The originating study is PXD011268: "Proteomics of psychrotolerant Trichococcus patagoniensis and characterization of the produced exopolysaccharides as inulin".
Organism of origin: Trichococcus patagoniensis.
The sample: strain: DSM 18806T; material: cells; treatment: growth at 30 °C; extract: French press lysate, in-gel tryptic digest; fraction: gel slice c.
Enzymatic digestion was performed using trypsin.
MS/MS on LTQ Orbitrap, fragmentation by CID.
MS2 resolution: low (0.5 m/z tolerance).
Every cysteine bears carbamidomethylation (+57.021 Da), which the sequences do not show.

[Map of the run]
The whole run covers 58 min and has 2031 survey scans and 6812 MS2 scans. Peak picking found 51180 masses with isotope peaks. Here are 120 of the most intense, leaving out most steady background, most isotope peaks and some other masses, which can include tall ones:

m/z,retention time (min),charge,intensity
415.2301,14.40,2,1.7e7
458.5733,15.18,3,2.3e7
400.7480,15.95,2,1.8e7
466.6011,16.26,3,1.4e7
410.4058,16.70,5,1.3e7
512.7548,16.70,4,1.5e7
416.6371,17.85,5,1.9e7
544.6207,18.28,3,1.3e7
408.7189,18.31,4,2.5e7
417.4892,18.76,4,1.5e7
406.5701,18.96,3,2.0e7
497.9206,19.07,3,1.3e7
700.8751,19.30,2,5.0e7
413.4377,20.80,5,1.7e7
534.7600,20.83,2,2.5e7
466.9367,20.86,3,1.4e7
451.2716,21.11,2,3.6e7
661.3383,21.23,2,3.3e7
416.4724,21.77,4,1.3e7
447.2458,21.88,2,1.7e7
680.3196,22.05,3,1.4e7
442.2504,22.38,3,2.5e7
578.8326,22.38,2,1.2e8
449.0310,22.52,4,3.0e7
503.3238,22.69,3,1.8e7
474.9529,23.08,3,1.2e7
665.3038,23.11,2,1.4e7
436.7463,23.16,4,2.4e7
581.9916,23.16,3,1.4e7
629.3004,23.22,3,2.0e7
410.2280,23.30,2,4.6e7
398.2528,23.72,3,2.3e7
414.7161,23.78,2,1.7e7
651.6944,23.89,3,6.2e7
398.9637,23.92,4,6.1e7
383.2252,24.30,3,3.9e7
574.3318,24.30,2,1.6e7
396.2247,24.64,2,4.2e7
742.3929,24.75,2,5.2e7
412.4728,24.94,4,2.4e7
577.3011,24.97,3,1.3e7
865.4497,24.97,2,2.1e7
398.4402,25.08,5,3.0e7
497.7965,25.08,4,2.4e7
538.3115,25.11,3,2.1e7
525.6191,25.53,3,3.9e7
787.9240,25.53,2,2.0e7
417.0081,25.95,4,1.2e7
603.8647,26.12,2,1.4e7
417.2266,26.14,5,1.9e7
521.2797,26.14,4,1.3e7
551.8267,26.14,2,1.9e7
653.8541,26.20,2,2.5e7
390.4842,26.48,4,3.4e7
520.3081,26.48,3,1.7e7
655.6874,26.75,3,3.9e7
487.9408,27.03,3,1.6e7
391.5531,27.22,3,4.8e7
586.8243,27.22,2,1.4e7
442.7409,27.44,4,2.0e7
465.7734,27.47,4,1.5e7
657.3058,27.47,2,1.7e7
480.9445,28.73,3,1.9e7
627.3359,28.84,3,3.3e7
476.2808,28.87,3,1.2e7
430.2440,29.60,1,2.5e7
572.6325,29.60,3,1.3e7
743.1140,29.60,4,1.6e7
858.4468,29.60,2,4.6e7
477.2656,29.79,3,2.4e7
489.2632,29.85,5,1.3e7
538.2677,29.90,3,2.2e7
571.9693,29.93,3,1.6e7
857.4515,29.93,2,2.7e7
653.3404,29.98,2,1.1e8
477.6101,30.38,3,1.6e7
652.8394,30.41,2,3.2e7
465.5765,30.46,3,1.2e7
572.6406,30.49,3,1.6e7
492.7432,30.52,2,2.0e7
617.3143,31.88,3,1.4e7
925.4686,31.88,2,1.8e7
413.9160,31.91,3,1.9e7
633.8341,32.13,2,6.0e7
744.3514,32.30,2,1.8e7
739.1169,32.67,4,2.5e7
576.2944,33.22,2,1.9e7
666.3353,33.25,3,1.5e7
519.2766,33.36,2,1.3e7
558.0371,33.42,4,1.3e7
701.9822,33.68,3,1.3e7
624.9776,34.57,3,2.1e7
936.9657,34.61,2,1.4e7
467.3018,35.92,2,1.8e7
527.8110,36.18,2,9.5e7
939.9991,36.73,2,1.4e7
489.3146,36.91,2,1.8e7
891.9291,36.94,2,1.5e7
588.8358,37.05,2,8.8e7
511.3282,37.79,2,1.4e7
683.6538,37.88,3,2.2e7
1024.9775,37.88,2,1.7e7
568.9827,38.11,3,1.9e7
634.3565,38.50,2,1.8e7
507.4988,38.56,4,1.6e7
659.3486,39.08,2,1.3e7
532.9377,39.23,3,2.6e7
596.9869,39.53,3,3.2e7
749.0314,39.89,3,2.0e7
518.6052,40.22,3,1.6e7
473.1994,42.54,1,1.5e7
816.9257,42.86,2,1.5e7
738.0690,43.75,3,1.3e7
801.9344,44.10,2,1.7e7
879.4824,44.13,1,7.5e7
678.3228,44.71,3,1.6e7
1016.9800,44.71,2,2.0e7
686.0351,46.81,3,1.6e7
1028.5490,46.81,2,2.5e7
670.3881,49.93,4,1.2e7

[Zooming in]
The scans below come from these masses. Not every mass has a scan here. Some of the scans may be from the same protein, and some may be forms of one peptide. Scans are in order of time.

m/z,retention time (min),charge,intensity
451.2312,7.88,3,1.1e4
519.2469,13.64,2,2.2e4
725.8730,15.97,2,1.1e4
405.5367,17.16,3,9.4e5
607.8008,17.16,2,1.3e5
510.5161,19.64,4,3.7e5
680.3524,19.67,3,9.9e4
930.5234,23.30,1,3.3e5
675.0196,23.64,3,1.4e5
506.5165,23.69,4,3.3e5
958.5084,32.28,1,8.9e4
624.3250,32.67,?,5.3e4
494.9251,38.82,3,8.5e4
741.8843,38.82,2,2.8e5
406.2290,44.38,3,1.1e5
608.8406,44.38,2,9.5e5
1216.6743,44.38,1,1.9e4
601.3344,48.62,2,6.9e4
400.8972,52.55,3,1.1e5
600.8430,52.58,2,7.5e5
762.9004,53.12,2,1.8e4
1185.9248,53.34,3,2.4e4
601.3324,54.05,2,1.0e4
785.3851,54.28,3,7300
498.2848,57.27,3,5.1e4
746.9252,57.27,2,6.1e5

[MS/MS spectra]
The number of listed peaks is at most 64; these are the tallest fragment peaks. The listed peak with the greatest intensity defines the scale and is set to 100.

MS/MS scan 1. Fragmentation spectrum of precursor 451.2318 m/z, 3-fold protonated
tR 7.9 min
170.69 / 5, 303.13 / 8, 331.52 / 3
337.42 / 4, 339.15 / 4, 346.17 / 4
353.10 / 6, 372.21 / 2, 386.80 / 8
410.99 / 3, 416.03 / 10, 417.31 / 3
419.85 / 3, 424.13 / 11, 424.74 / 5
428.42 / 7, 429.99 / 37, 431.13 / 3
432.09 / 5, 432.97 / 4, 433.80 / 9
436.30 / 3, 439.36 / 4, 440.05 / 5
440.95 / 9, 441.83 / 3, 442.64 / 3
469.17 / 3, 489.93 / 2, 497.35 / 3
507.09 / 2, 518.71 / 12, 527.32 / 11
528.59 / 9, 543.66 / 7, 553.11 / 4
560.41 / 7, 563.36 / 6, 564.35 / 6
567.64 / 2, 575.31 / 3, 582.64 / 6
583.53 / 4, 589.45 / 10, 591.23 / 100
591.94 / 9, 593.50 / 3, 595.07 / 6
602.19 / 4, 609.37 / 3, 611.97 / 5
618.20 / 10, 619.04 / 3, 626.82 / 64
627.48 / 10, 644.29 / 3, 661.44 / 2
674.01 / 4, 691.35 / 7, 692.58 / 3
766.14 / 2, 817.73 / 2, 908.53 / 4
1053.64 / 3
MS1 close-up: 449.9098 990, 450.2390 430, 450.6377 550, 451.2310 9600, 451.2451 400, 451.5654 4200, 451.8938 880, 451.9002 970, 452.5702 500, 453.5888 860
Peak labels: {"y2": 303.13, "y3": 416.03, "y4": 563.36, "y5": 691.35, "y5(2+)": 346.17, "y6(2+)": 419.85, "y8(2+)": 527.32, "y9(2+)": 591.23, "y10(2+)": 626.82, "b6": 661.44, "b10(2+)": 589.45, "y8-NH3(2+) or y8-H2O(2+)": 518.71, "y10-H2O(2+) or y10-NH3(2+)": 618.20}
Ranking: {"VAKTNM[+15.9949]QM[+15.9949]LQR": 0.99}
Protein: Aspartate carbamoyltransferase (pyrB, A0A2T5IL26)

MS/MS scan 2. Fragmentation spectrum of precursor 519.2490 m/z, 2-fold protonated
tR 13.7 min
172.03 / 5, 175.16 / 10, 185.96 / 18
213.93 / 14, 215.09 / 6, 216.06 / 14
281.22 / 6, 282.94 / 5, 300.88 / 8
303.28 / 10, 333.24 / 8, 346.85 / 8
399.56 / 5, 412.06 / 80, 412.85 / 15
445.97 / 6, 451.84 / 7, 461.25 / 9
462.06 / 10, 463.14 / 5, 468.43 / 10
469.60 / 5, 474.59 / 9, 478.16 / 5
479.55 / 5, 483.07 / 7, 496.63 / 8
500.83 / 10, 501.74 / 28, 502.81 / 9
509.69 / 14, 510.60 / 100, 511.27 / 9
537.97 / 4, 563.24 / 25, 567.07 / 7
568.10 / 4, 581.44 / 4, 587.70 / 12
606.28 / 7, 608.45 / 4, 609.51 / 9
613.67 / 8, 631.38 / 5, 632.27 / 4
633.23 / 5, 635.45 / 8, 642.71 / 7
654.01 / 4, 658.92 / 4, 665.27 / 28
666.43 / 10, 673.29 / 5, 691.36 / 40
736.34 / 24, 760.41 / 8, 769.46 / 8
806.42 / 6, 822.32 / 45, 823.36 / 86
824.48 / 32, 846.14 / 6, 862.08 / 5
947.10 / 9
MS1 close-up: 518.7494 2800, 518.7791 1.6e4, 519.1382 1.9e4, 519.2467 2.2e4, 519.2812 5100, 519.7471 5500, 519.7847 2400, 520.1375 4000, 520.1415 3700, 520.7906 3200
Compared with scan 1, the neutral mass is about 314.19 Da lighter. The peaks in common include that scan's y2, y4 and y5.
Peak labels: {"y1": 175.16, "y2": 303.28, "y4": 563.24, "y5": 691.36, "y6": 822.32, "y6(2+)": 412.06, "b2": 216.06, "y5-H2O": 673.29, "p-H2O(2+)": 510.60}
Ranking: {"TNMQM[+15.9949]LQR": 0.99}
Protein: Aspartate carbamoyltransferase (pyrB, A0A2T5IL26)

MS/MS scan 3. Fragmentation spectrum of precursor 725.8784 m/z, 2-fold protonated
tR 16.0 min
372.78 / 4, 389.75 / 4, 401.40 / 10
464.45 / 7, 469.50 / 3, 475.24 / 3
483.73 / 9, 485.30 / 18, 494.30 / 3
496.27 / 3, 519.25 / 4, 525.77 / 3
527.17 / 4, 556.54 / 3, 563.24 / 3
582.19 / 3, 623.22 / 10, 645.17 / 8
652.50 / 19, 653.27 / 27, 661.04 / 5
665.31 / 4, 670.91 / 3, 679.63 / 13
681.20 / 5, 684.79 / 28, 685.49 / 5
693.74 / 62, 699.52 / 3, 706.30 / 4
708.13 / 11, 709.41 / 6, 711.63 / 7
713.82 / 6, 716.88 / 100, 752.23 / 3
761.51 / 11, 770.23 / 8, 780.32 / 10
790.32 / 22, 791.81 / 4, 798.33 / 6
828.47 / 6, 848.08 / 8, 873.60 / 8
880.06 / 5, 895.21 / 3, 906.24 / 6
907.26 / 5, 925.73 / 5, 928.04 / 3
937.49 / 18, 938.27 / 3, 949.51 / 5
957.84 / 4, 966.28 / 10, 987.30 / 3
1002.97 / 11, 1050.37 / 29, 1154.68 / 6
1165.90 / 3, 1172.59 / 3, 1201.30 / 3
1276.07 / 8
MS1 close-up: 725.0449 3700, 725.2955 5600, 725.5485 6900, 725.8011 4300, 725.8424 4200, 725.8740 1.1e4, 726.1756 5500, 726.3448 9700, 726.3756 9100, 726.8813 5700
Peak labels: {"y4": 485.30, "y6": 653.27, "y7": 790.32, "y8": 937.49, "y9": 1050.37, "y9(2+)": 525.77, "b4": 401.40, "b7": 798.33, "b8": 895.21, "b9": 966.28, "b9(2+)": 483.73, "y12-H2O(2+)": 652.50, "b5-H2O": 496.27, "b7-H2O": 780.32, "p-H2O(2+)": 716.88}
Ranking: {"ESAIIM[+15.9949]HPAPVNR": 0.99}
Protein: Aspartate carbamoyltransferase (pyrB, A0A2T5IL26)

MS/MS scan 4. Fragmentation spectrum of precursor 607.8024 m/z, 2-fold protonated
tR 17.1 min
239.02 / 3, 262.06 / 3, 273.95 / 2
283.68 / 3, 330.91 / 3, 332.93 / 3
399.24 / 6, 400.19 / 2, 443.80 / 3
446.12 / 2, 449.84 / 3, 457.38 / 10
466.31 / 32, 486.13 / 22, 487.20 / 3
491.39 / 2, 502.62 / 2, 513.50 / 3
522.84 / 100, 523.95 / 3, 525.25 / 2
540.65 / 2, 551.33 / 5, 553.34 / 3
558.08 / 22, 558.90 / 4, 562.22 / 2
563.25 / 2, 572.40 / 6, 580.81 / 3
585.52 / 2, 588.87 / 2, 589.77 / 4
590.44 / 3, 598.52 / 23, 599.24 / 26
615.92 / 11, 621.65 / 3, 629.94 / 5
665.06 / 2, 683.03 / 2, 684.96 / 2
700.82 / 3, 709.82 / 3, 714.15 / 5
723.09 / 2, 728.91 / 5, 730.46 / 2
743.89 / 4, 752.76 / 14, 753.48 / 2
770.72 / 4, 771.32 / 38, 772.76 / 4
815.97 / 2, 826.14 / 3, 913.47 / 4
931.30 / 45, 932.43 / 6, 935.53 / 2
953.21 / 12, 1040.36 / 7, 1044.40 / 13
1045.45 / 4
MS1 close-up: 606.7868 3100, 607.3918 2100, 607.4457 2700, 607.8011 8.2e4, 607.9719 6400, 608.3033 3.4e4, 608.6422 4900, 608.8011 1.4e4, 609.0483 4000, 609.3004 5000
Peak labels: {"y2": 262.06, "y3": 399.24, "y4": 486.13, "y5": 599.24, "y7": 771.32, "y8": 931.30, "y8(2+)": 466.31, "y9": 1044.40, "y9(2+)": 522.84, "y10(2+)": 558.08, "b9": 953.21, "b10": 1040.36, "y8-H2O(2+)": 457.38, "p-H2O(2+)": 598.52, "y3 13C": 400.19, "y4 13C": 487.20, "y8 13C": 932.43, "y9 13C": 1045.45}
Ranking: {"VAICGDLSHSR": 0.99}
Protein: Aspartate carbamoyltransferase (pyrB, A0A2T5IL26)

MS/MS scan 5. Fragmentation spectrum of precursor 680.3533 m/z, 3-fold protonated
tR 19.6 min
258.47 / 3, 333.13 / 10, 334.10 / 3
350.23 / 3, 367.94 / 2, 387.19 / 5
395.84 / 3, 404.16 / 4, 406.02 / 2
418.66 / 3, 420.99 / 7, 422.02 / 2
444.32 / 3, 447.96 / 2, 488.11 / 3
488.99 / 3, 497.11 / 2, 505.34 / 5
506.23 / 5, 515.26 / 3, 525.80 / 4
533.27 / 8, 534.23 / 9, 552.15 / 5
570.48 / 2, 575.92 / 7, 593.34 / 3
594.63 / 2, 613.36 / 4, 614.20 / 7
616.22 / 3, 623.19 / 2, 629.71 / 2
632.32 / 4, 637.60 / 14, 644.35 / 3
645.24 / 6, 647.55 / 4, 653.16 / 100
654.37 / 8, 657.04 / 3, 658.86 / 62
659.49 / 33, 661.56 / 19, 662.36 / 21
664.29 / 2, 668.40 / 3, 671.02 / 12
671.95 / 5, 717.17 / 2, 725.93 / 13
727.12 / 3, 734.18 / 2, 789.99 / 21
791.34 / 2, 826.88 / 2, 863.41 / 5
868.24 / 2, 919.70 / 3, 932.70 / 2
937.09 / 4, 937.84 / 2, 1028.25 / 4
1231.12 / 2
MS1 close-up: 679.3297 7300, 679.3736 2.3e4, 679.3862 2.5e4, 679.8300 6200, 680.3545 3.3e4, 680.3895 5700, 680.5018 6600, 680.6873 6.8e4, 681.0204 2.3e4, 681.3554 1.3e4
Peak labels: {"y6": 653.16, "y8": 937.09, "y12(2+)": 661.56, "y13(2+)": 725.93, "y15(2+)": 863.41, "y16(2+)": 919.70, "y17(3+)": 637.60, "b17(2+)": 932.70, "y14(2+) or y7": 789.99}
Ranking: {"EALM[+15.9949]KESAIIM[+15.9949]HPAPVNR": 0.99}
Protein: Aspartate carbamoyltransferase (pyrB, A0A2T5IL26)

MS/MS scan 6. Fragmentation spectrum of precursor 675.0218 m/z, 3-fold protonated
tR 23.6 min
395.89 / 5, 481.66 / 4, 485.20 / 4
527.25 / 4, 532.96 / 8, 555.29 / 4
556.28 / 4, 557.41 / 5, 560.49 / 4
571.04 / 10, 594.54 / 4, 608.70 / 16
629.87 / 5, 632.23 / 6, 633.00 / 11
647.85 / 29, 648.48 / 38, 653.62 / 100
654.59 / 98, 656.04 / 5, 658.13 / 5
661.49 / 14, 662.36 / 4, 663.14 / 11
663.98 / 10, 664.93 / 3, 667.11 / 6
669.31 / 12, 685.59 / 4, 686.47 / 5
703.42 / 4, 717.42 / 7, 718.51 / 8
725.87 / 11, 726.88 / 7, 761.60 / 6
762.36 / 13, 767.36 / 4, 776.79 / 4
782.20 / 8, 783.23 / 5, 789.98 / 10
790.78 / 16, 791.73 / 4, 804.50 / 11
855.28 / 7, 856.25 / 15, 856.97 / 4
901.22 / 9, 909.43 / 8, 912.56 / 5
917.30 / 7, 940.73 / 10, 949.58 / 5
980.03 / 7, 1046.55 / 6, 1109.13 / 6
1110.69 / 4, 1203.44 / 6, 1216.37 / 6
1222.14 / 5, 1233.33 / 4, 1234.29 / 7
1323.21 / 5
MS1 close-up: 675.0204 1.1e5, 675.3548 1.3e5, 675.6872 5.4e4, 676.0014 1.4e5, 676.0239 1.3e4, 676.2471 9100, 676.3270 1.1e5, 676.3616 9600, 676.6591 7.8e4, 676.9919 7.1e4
Peak labels: {"y4": 485.20, "y6": 653.62, "y12(2+)": 661.49, "y14(2+)": 789.98, "b5-H2O": 555.29, "p-H2O(3+)": 669.31}
Ranking: {"EALMKESAIIM[+15.9949]HPAPVNR": 0.98}
Protein: Aspartate carbamoyltransferase (pyrB, A0A2T5IL26)

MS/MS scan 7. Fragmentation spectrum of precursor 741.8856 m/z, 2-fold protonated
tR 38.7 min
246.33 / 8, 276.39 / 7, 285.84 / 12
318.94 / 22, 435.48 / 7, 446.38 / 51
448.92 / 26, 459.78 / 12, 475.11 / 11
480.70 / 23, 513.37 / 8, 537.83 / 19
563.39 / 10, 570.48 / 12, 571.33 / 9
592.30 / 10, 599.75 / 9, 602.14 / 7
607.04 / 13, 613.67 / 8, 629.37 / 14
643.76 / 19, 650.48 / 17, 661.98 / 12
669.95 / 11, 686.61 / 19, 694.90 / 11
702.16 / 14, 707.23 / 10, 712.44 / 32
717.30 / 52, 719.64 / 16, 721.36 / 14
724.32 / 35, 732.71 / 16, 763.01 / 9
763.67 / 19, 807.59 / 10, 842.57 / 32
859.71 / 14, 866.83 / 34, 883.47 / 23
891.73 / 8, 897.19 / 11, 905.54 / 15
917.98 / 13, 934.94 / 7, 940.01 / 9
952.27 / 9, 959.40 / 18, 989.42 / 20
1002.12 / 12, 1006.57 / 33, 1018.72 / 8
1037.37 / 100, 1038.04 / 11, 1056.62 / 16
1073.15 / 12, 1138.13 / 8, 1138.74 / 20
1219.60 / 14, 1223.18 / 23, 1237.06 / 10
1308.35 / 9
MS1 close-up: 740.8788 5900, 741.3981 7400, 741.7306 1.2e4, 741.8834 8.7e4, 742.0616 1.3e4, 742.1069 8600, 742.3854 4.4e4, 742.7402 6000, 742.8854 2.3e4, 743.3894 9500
Peak labels: {"y2": 246.33, "y4": 446.38, "y7": 763.67, "y8": 891.73, "y9": 1006.57, "b5": 592.30, "b9": 1037.37, "b10": 1138.74, "b11-H2O": 1219.60}
Ranking: {"AEYLDQFGLTVAR": 0.99}
Protein: Aspartate carbamoyltransferase (pyrB, A0A2T5IL26)

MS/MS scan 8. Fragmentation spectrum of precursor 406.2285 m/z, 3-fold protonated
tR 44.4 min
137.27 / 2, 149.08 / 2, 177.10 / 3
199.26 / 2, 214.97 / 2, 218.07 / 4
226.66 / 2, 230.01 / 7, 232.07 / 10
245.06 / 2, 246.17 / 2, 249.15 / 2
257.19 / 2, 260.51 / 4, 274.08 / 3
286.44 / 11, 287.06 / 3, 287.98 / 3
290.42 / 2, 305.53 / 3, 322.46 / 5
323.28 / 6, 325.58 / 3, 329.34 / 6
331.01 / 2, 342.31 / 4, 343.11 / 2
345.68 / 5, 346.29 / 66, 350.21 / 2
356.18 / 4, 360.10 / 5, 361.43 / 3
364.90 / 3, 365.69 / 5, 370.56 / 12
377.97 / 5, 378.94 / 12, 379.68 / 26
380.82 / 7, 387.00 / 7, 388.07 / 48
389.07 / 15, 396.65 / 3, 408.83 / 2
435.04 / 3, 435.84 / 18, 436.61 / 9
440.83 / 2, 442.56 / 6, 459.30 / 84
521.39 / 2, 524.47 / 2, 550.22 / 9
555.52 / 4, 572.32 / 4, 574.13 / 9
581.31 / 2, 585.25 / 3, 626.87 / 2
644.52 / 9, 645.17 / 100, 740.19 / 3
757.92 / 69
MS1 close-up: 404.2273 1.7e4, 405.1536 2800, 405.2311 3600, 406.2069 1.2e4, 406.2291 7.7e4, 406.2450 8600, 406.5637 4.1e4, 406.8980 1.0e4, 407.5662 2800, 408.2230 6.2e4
Peak labels: {"y2": 232.07, "y3": 346.29, "y4": 459.30, "y5": 572.32, "y5(2+)": 286.44, "b5": 574.13, "b6": 645.17, "b7(2+)": 379.68, "b7-H2O(2+)": 370.56}
Ranking: {"M[+15.9949]AILEAILNGR": 0.99}
Protein: Aspartate carbamoyltransferase (pyrB, A0A2T5IL26)

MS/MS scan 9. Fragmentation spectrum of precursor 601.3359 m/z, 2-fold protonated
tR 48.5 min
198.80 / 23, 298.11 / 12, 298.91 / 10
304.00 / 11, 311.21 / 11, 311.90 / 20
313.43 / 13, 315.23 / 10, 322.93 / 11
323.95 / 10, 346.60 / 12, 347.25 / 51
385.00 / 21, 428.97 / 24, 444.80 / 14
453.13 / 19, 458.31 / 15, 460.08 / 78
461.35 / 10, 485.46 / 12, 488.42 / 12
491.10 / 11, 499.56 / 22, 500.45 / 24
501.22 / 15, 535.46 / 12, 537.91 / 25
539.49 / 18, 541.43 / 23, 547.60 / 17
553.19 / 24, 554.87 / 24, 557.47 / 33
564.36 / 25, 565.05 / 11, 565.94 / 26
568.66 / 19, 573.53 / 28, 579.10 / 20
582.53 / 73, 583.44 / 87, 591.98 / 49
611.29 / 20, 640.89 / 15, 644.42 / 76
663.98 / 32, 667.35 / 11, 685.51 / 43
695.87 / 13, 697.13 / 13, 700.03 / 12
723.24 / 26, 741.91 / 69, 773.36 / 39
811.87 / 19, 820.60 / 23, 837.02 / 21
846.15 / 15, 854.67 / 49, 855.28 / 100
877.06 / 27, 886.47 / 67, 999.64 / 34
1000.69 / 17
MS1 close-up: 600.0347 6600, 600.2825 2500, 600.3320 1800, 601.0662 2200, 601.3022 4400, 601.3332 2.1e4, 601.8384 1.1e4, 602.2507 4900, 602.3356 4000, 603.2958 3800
Peak labels: {"y3": 347.25, "y4": 460.08, "y6": 644.42, "y6(2+)": 322.93, "y7": 773.36, "y8": 886.47, "y9": 999.64, "y9(2+)": 500.45, "b8": 855.28, "b3-H2O": 298.11, "b6-H2O": 611.29, "p-H2O(2+)": 591.98, "y9 13C": 1000.69}
Ranking: {"MAILEAILN[+0.9840]GR": 0.85}
Protein: Aspartate carbamoyltransferase (pyrB, A0A2T5IL26)

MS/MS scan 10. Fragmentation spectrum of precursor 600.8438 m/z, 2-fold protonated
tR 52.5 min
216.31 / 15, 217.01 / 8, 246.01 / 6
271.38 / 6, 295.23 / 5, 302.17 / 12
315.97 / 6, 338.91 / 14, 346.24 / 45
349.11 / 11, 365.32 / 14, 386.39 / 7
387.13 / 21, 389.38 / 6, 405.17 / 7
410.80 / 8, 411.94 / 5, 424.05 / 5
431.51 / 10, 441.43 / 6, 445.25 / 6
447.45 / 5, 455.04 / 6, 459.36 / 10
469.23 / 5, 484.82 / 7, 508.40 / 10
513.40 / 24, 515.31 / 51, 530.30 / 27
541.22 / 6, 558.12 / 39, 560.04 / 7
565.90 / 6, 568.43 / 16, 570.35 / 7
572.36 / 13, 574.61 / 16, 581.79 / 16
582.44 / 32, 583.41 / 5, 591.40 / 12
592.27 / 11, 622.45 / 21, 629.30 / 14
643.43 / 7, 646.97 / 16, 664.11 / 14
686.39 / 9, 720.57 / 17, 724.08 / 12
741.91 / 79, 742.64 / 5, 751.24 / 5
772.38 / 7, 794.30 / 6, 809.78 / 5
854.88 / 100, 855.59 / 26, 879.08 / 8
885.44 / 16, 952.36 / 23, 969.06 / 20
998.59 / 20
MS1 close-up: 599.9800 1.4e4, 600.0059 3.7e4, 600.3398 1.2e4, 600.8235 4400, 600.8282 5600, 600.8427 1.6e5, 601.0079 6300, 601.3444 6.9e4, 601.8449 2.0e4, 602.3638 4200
Against scan 8, this peptide measures about 15.99 Da lighter. Shared peaks include that scan's y3, y4 and y5. Moved by the same mass: scan 8's b5 to 558.12, b6 to 629.30.
Peak labels: {"y3": 346.24, "y4": 459.36, "y5": 572.36, "y6": 643.43, "y7": 772.38, "y8": 885.44, "y9": 998.59, "b3": 315.97, "b5": 558.12, "b6": 629.30, "b8": 855.59, "b9-NH3": 952.36, "a5": 530.30}
Ranking: {"MAILEAILNGR": 0.99}
Protein: Aspartate carbamoyltransferase (pyrB, A0A2T5IL26)

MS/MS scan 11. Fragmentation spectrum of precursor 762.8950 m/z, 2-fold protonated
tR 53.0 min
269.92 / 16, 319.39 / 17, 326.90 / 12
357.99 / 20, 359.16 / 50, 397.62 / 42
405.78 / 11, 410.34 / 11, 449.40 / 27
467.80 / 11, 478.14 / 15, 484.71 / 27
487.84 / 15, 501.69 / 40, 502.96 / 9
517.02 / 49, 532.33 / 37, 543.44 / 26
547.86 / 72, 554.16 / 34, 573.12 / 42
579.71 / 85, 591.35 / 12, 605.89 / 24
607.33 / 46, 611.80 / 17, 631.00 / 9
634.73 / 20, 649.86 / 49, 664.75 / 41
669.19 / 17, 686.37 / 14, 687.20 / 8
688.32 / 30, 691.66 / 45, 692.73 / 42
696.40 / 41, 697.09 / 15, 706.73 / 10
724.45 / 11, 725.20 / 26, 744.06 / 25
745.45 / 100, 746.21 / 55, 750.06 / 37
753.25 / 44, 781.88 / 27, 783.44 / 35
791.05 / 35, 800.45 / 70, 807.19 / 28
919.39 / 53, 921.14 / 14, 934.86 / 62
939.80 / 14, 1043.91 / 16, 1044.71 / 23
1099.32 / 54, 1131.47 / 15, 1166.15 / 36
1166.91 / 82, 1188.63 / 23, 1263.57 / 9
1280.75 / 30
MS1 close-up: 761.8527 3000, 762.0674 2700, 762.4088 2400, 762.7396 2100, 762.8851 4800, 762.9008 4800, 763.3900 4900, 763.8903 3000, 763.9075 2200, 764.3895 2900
Peak labels: {"y3": 359.16, "y5": 573.12, "y7": 800.45, "y9": 1099.32, "b5": 725.20, "y6-H2O": 669.19, "b10-H2O": 1263.57, "a5": 697.09}
Ranking: {"YFDWIINTIDPK": 0.95}
Protein: Medium-chain acyl-[acyl-carrier-protein] hydrolase (C8U37_1238, A0A2T5IBQ6)

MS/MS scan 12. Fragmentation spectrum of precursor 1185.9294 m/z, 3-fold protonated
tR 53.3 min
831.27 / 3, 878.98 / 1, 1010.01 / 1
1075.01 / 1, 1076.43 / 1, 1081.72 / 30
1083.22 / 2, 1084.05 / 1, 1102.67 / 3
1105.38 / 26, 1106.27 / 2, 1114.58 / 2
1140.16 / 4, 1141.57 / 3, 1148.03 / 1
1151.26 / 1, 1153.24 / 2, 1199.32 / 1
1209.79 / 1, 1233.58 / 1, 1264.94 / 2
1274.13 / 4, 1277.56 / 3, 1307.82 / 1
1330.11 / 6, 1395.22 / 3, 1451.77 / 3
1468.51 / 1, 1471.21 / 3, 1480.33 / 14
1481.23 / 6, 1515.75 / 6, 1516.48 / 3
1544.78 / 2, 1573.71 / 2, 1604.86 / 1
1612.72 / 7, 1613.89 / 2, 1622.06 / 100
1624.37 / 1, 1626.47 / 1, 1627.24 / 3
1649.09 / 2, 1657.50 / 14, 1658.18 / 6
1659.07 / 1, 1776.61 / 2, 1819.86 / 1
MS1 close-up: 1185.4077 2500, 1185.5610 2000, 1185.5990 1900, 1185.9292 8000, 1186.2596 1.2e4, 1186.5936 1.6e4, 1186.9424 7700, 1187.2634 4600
Peak labels: {"y7": 831.27, "y11": 1277.56, "y20(2+)": 1102.67, "y24(2+)": 1330.11, "y26(2+)": 1451.77, "y28(2+)": 1515.75, "y30(2+)": 1622.06, "y30(3+)": 1081.72, "y31(2+)": 1657.50, "y31(3+)": 1105.38, "b22(2+)": 1140.16, "b29(2+)": 1544.78, "y30-H2O(2+)": 1612.72, "y27(2+) or b28(2+)": 1480.33}
Ranking: {"NQAPDAGNEIQLTDAIESLNAIHPLVAYEYTGK": 0.99}
Protein: UTP--glucose-1-phosphate uridylyltransferase (C8U37_102144, A0A2T5IQD7)

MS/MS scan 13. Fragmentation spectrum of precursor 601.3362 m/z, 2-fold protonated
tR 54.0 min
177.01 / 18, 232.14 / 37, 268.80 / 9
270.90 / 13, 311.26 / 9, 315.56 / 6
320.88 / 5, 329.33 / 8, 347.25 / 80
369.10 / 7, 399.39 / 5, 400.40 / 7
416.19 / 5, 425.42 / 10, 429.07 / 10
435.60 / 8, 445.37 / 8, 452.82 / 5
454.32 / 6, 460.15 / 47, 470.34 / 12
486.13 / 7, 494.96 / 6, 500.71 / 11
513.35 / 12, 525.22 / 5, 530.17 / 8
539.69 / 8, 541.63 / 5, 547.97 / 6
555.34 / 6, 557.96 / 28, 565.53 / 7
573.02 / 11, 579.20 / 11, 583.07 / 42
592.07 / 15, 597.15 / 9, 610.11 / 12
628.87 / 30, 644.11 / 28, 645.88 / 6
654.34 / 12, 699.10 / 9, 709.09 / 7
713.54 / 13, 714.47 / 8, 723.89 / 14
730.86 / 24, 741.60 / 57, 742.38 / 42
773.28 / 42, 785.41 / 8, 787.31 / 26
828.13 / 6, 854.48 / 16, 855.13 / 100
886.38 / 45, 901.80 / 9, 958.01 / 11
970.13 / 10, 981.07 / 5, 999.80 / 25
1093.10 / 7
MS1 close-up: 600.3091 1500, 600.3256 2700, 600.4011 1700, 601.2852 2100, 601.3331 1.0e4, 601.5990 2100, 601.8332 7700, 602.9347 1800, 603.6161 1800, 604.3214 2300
Same precursor as scan 9, but 5 min later. Shared peaks include scan 9's y3, y4, y6, y7 and y8.
Peak labels: {"y2": 232.14, "y3": 347.25, "y4": 460.15, "y5": 573.02, "y6": 644.11, "y7": 773.28, "y8": 886.38, "b4": 429.07, "a5": 530.17, "p-H2O(2+)": 592.07}
Ranking: {"MAILEAILN[+0.9840]GR": 0.99}
Protein: Aspartate carbamoyltransferase (pyrB, A0A2T5IL26)

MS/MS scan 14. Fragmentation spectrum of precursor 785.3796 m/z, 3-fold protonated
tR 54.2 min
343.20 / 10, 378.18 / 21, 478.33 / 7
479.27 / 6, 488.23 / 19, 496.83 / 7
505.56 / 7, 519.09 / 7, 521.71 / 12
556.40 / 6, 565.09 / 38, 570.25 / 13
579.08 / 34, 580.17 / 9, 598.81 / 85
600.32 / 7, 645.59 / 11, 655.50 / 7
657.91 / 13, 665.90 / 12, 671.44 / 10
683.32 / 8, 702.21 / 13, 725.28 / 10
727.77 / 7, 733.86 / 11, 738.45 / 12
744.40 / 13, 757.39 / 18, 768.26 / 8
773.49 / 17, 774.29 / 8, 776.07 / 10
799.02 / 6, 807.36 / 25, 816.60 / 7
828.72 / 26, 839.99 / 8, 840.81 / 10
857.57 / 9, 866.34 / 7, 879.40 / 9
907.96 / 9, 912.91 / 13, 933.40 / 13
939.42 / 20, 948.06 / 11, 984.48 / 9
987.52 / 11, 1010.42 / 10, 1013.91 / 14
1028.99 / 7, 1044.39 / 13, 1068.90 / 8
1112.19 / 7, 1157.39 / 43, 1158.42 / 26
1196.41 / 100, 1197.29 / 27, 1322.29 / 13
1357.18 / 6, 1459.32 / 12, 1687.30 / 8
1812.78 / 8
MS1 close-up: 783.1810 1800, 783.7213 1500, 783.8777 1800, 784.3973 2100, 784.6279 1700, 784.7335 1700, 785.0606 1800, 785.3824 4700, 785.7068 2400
Peak labels: {"y4": 488.23, "y8": 984.48, "y10": 1196.41, "y10(2+)": 598.81, "y11(2+)": 655.50, "y13(2+)": 757.39, "y16(2+)": 948.06, "y18(2+)": 1068.90, "b8": 987.52, "b9": 1044.39, "b10": 1157.39, "b10(2+)": 579.08, "b14(2+)": 816.60, "b16(2+)": 933.40, "b10-H2O(2+)": 570.25, "b14-H2O(2+)": 807.36, "b10 13C": 1158.42, "y10 13C": 1197.29}
Ranking: {"TDKNFSFFGLPDFDYAEAIR at M+1": 0.90}
Protein: Uncharacterized protein DUF4230 (C8U37_11810, A0A2T5IEH3)

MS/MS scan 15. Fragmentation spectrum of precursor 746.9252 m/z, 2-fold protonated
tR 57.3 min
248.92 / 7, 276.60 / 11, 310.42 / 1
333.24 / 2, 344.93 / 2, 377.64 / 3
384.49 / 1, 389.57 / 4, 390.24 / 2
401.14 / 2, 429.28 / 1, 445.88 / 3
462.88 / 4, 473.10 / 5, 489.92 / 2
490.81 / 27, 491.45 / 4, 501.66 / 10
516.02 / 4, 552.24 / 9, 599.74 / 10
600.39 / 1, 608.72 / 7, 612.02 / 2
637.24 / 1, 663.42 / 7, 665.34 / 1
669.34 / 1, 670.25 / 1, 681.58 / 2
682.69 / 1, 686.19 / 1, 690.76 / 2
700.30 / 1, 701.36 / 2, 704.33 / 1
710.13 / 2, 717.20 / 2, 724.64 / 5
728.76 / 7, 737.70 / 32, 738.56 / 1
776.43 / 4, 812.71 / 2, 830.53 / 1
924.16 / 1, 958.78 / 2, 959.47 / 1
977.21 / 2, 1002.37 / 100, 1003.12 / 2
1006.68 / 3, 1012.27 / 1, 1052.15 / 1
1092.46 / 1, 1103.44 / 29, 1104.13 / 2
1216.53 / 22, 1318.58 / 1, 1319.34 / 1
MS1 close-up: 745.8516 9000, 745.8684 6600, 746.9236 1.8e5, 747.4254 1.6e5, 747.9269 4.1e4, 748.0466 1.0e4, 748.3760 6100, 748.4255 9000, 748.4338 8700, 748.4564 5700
Peak labels: {"y4": 516.02, "y5": 663.42, "y6": 776.43, "y8": 1002.37, "y8(2+)": 501.66, "y9": 1103.44, "y9(2+)": 552.24, "y10": 1216.53, "y10(2+)": 608.72, "b3": 390.24, "b4": 490.81, "b6": 717.20, "y10-H2O(2+)": 599.74, "b4-H2O": 473.10, "a2": 248.92, "p-H2O(2+)": 737.70}
Ranking: {"YLLTPEIFDILR": 0.99}
Protein: UTP--glucose-1-phosphate uridylyltransferase (C8U37_102144, A0A2T5IQD7)

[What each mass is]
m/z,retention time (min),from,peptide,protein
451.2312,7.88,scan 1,VAKTNM[+15.9949]QM[+15.9949]LQR,pyrB
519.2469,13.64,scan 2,TNMQM[+15.9949]LQR,pyrB
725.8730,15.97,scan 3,ESAIIM[+15.9949]HPAPVNR,pyrB
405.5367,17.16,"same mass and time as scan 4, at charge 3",VAICGDLSHSR,pyrB
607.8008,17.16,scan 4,VAICGDLSHSR,pyrB
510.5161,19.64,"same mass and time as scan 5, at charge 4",EALM[+15.9949]KESAIIM[+15.9949]HPAPVNR,pyrB
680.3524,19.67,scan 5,EALM[+15.9949]KESAIIM[+15.9949]HPAPVNR,pyrB
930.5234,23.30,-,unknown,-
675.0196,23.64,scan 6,EALMKESAIIM[+15.9949]HPAPVNR,pyrB
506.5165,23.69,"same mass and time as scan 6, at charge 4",EALMKESAIIM[+15.9949]HPAPVNR,pyrB
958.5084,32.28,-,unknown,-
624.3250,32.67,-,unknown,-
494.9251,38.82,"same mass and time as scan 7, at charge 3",AEYLDQFGLTVAR,pyrB
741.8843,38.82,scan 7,AEYLDQFGLTVAR,pyrB
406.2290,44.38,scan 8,M[+15.9949]AILEAILNGR,pyrB
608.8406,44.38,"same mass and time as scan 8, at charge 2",M[+15.9949]AILEAILNGR,pyrB
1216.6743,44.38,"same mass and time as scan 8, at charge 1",M[+15.9949]AILEAILNGR,pyrB
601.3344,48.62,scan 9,MAILEAILN[+0.9840]GR,pyrB
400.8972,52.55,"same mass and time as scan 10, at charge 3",MAILEAILNGR,pyrB
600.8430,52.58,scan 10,MAILEAILNGR,pyrB
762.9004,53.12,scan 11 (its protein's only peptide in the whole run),YFDWIINTIDPK,Medium-chain acyl-[acyl-carrier-protein] hydrolase (A0A2T5IBQ6) (rests on one peptide)
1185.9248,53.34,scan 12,NQAPDAGNEIQLTDAIESLNAIHPLVAYEYTGK,UTP--glucose-1-phosphate uridylyltransferase (A0A2T5IQD7)
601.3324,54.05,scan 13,MAILEAILN[+0.9840]GR,pyrB
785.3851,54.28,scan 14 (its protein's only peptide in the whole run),TDKNFSFFGLPDFDYAEAIR at M+1,Uncharacterized protein DUF4230 (A0A2T5IEH3) (rests on one peptide)
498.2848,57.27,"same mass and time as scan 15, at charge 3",YLLTPEIFDILR,UTP--glucose-1-phosphate uridylyltransferase (A0A2T5IQD7)
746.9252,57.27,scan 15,YLLTPEIFDILR,UTP--glucose-1-phosphate uridylyltransferase (A0A2T5IQD7)

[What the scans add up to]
- Scans 1, 2, 3, 4, 5, 6, 7, 8, 9, 10 and 13: 7 peptides of Aspartate carbamoyltransferase (pyrB, A0A2T5IL26). These scans cover residues 163-184, 241-271 and 299-309 of its 313 residues.
- Scans 12 and 15: 2 peptides of UTP--glucose-1-phosphate uridylyltransferase (C8U37_102144, A0A2T5IQD7). These scans cover residues 207-251 of its 294 residues.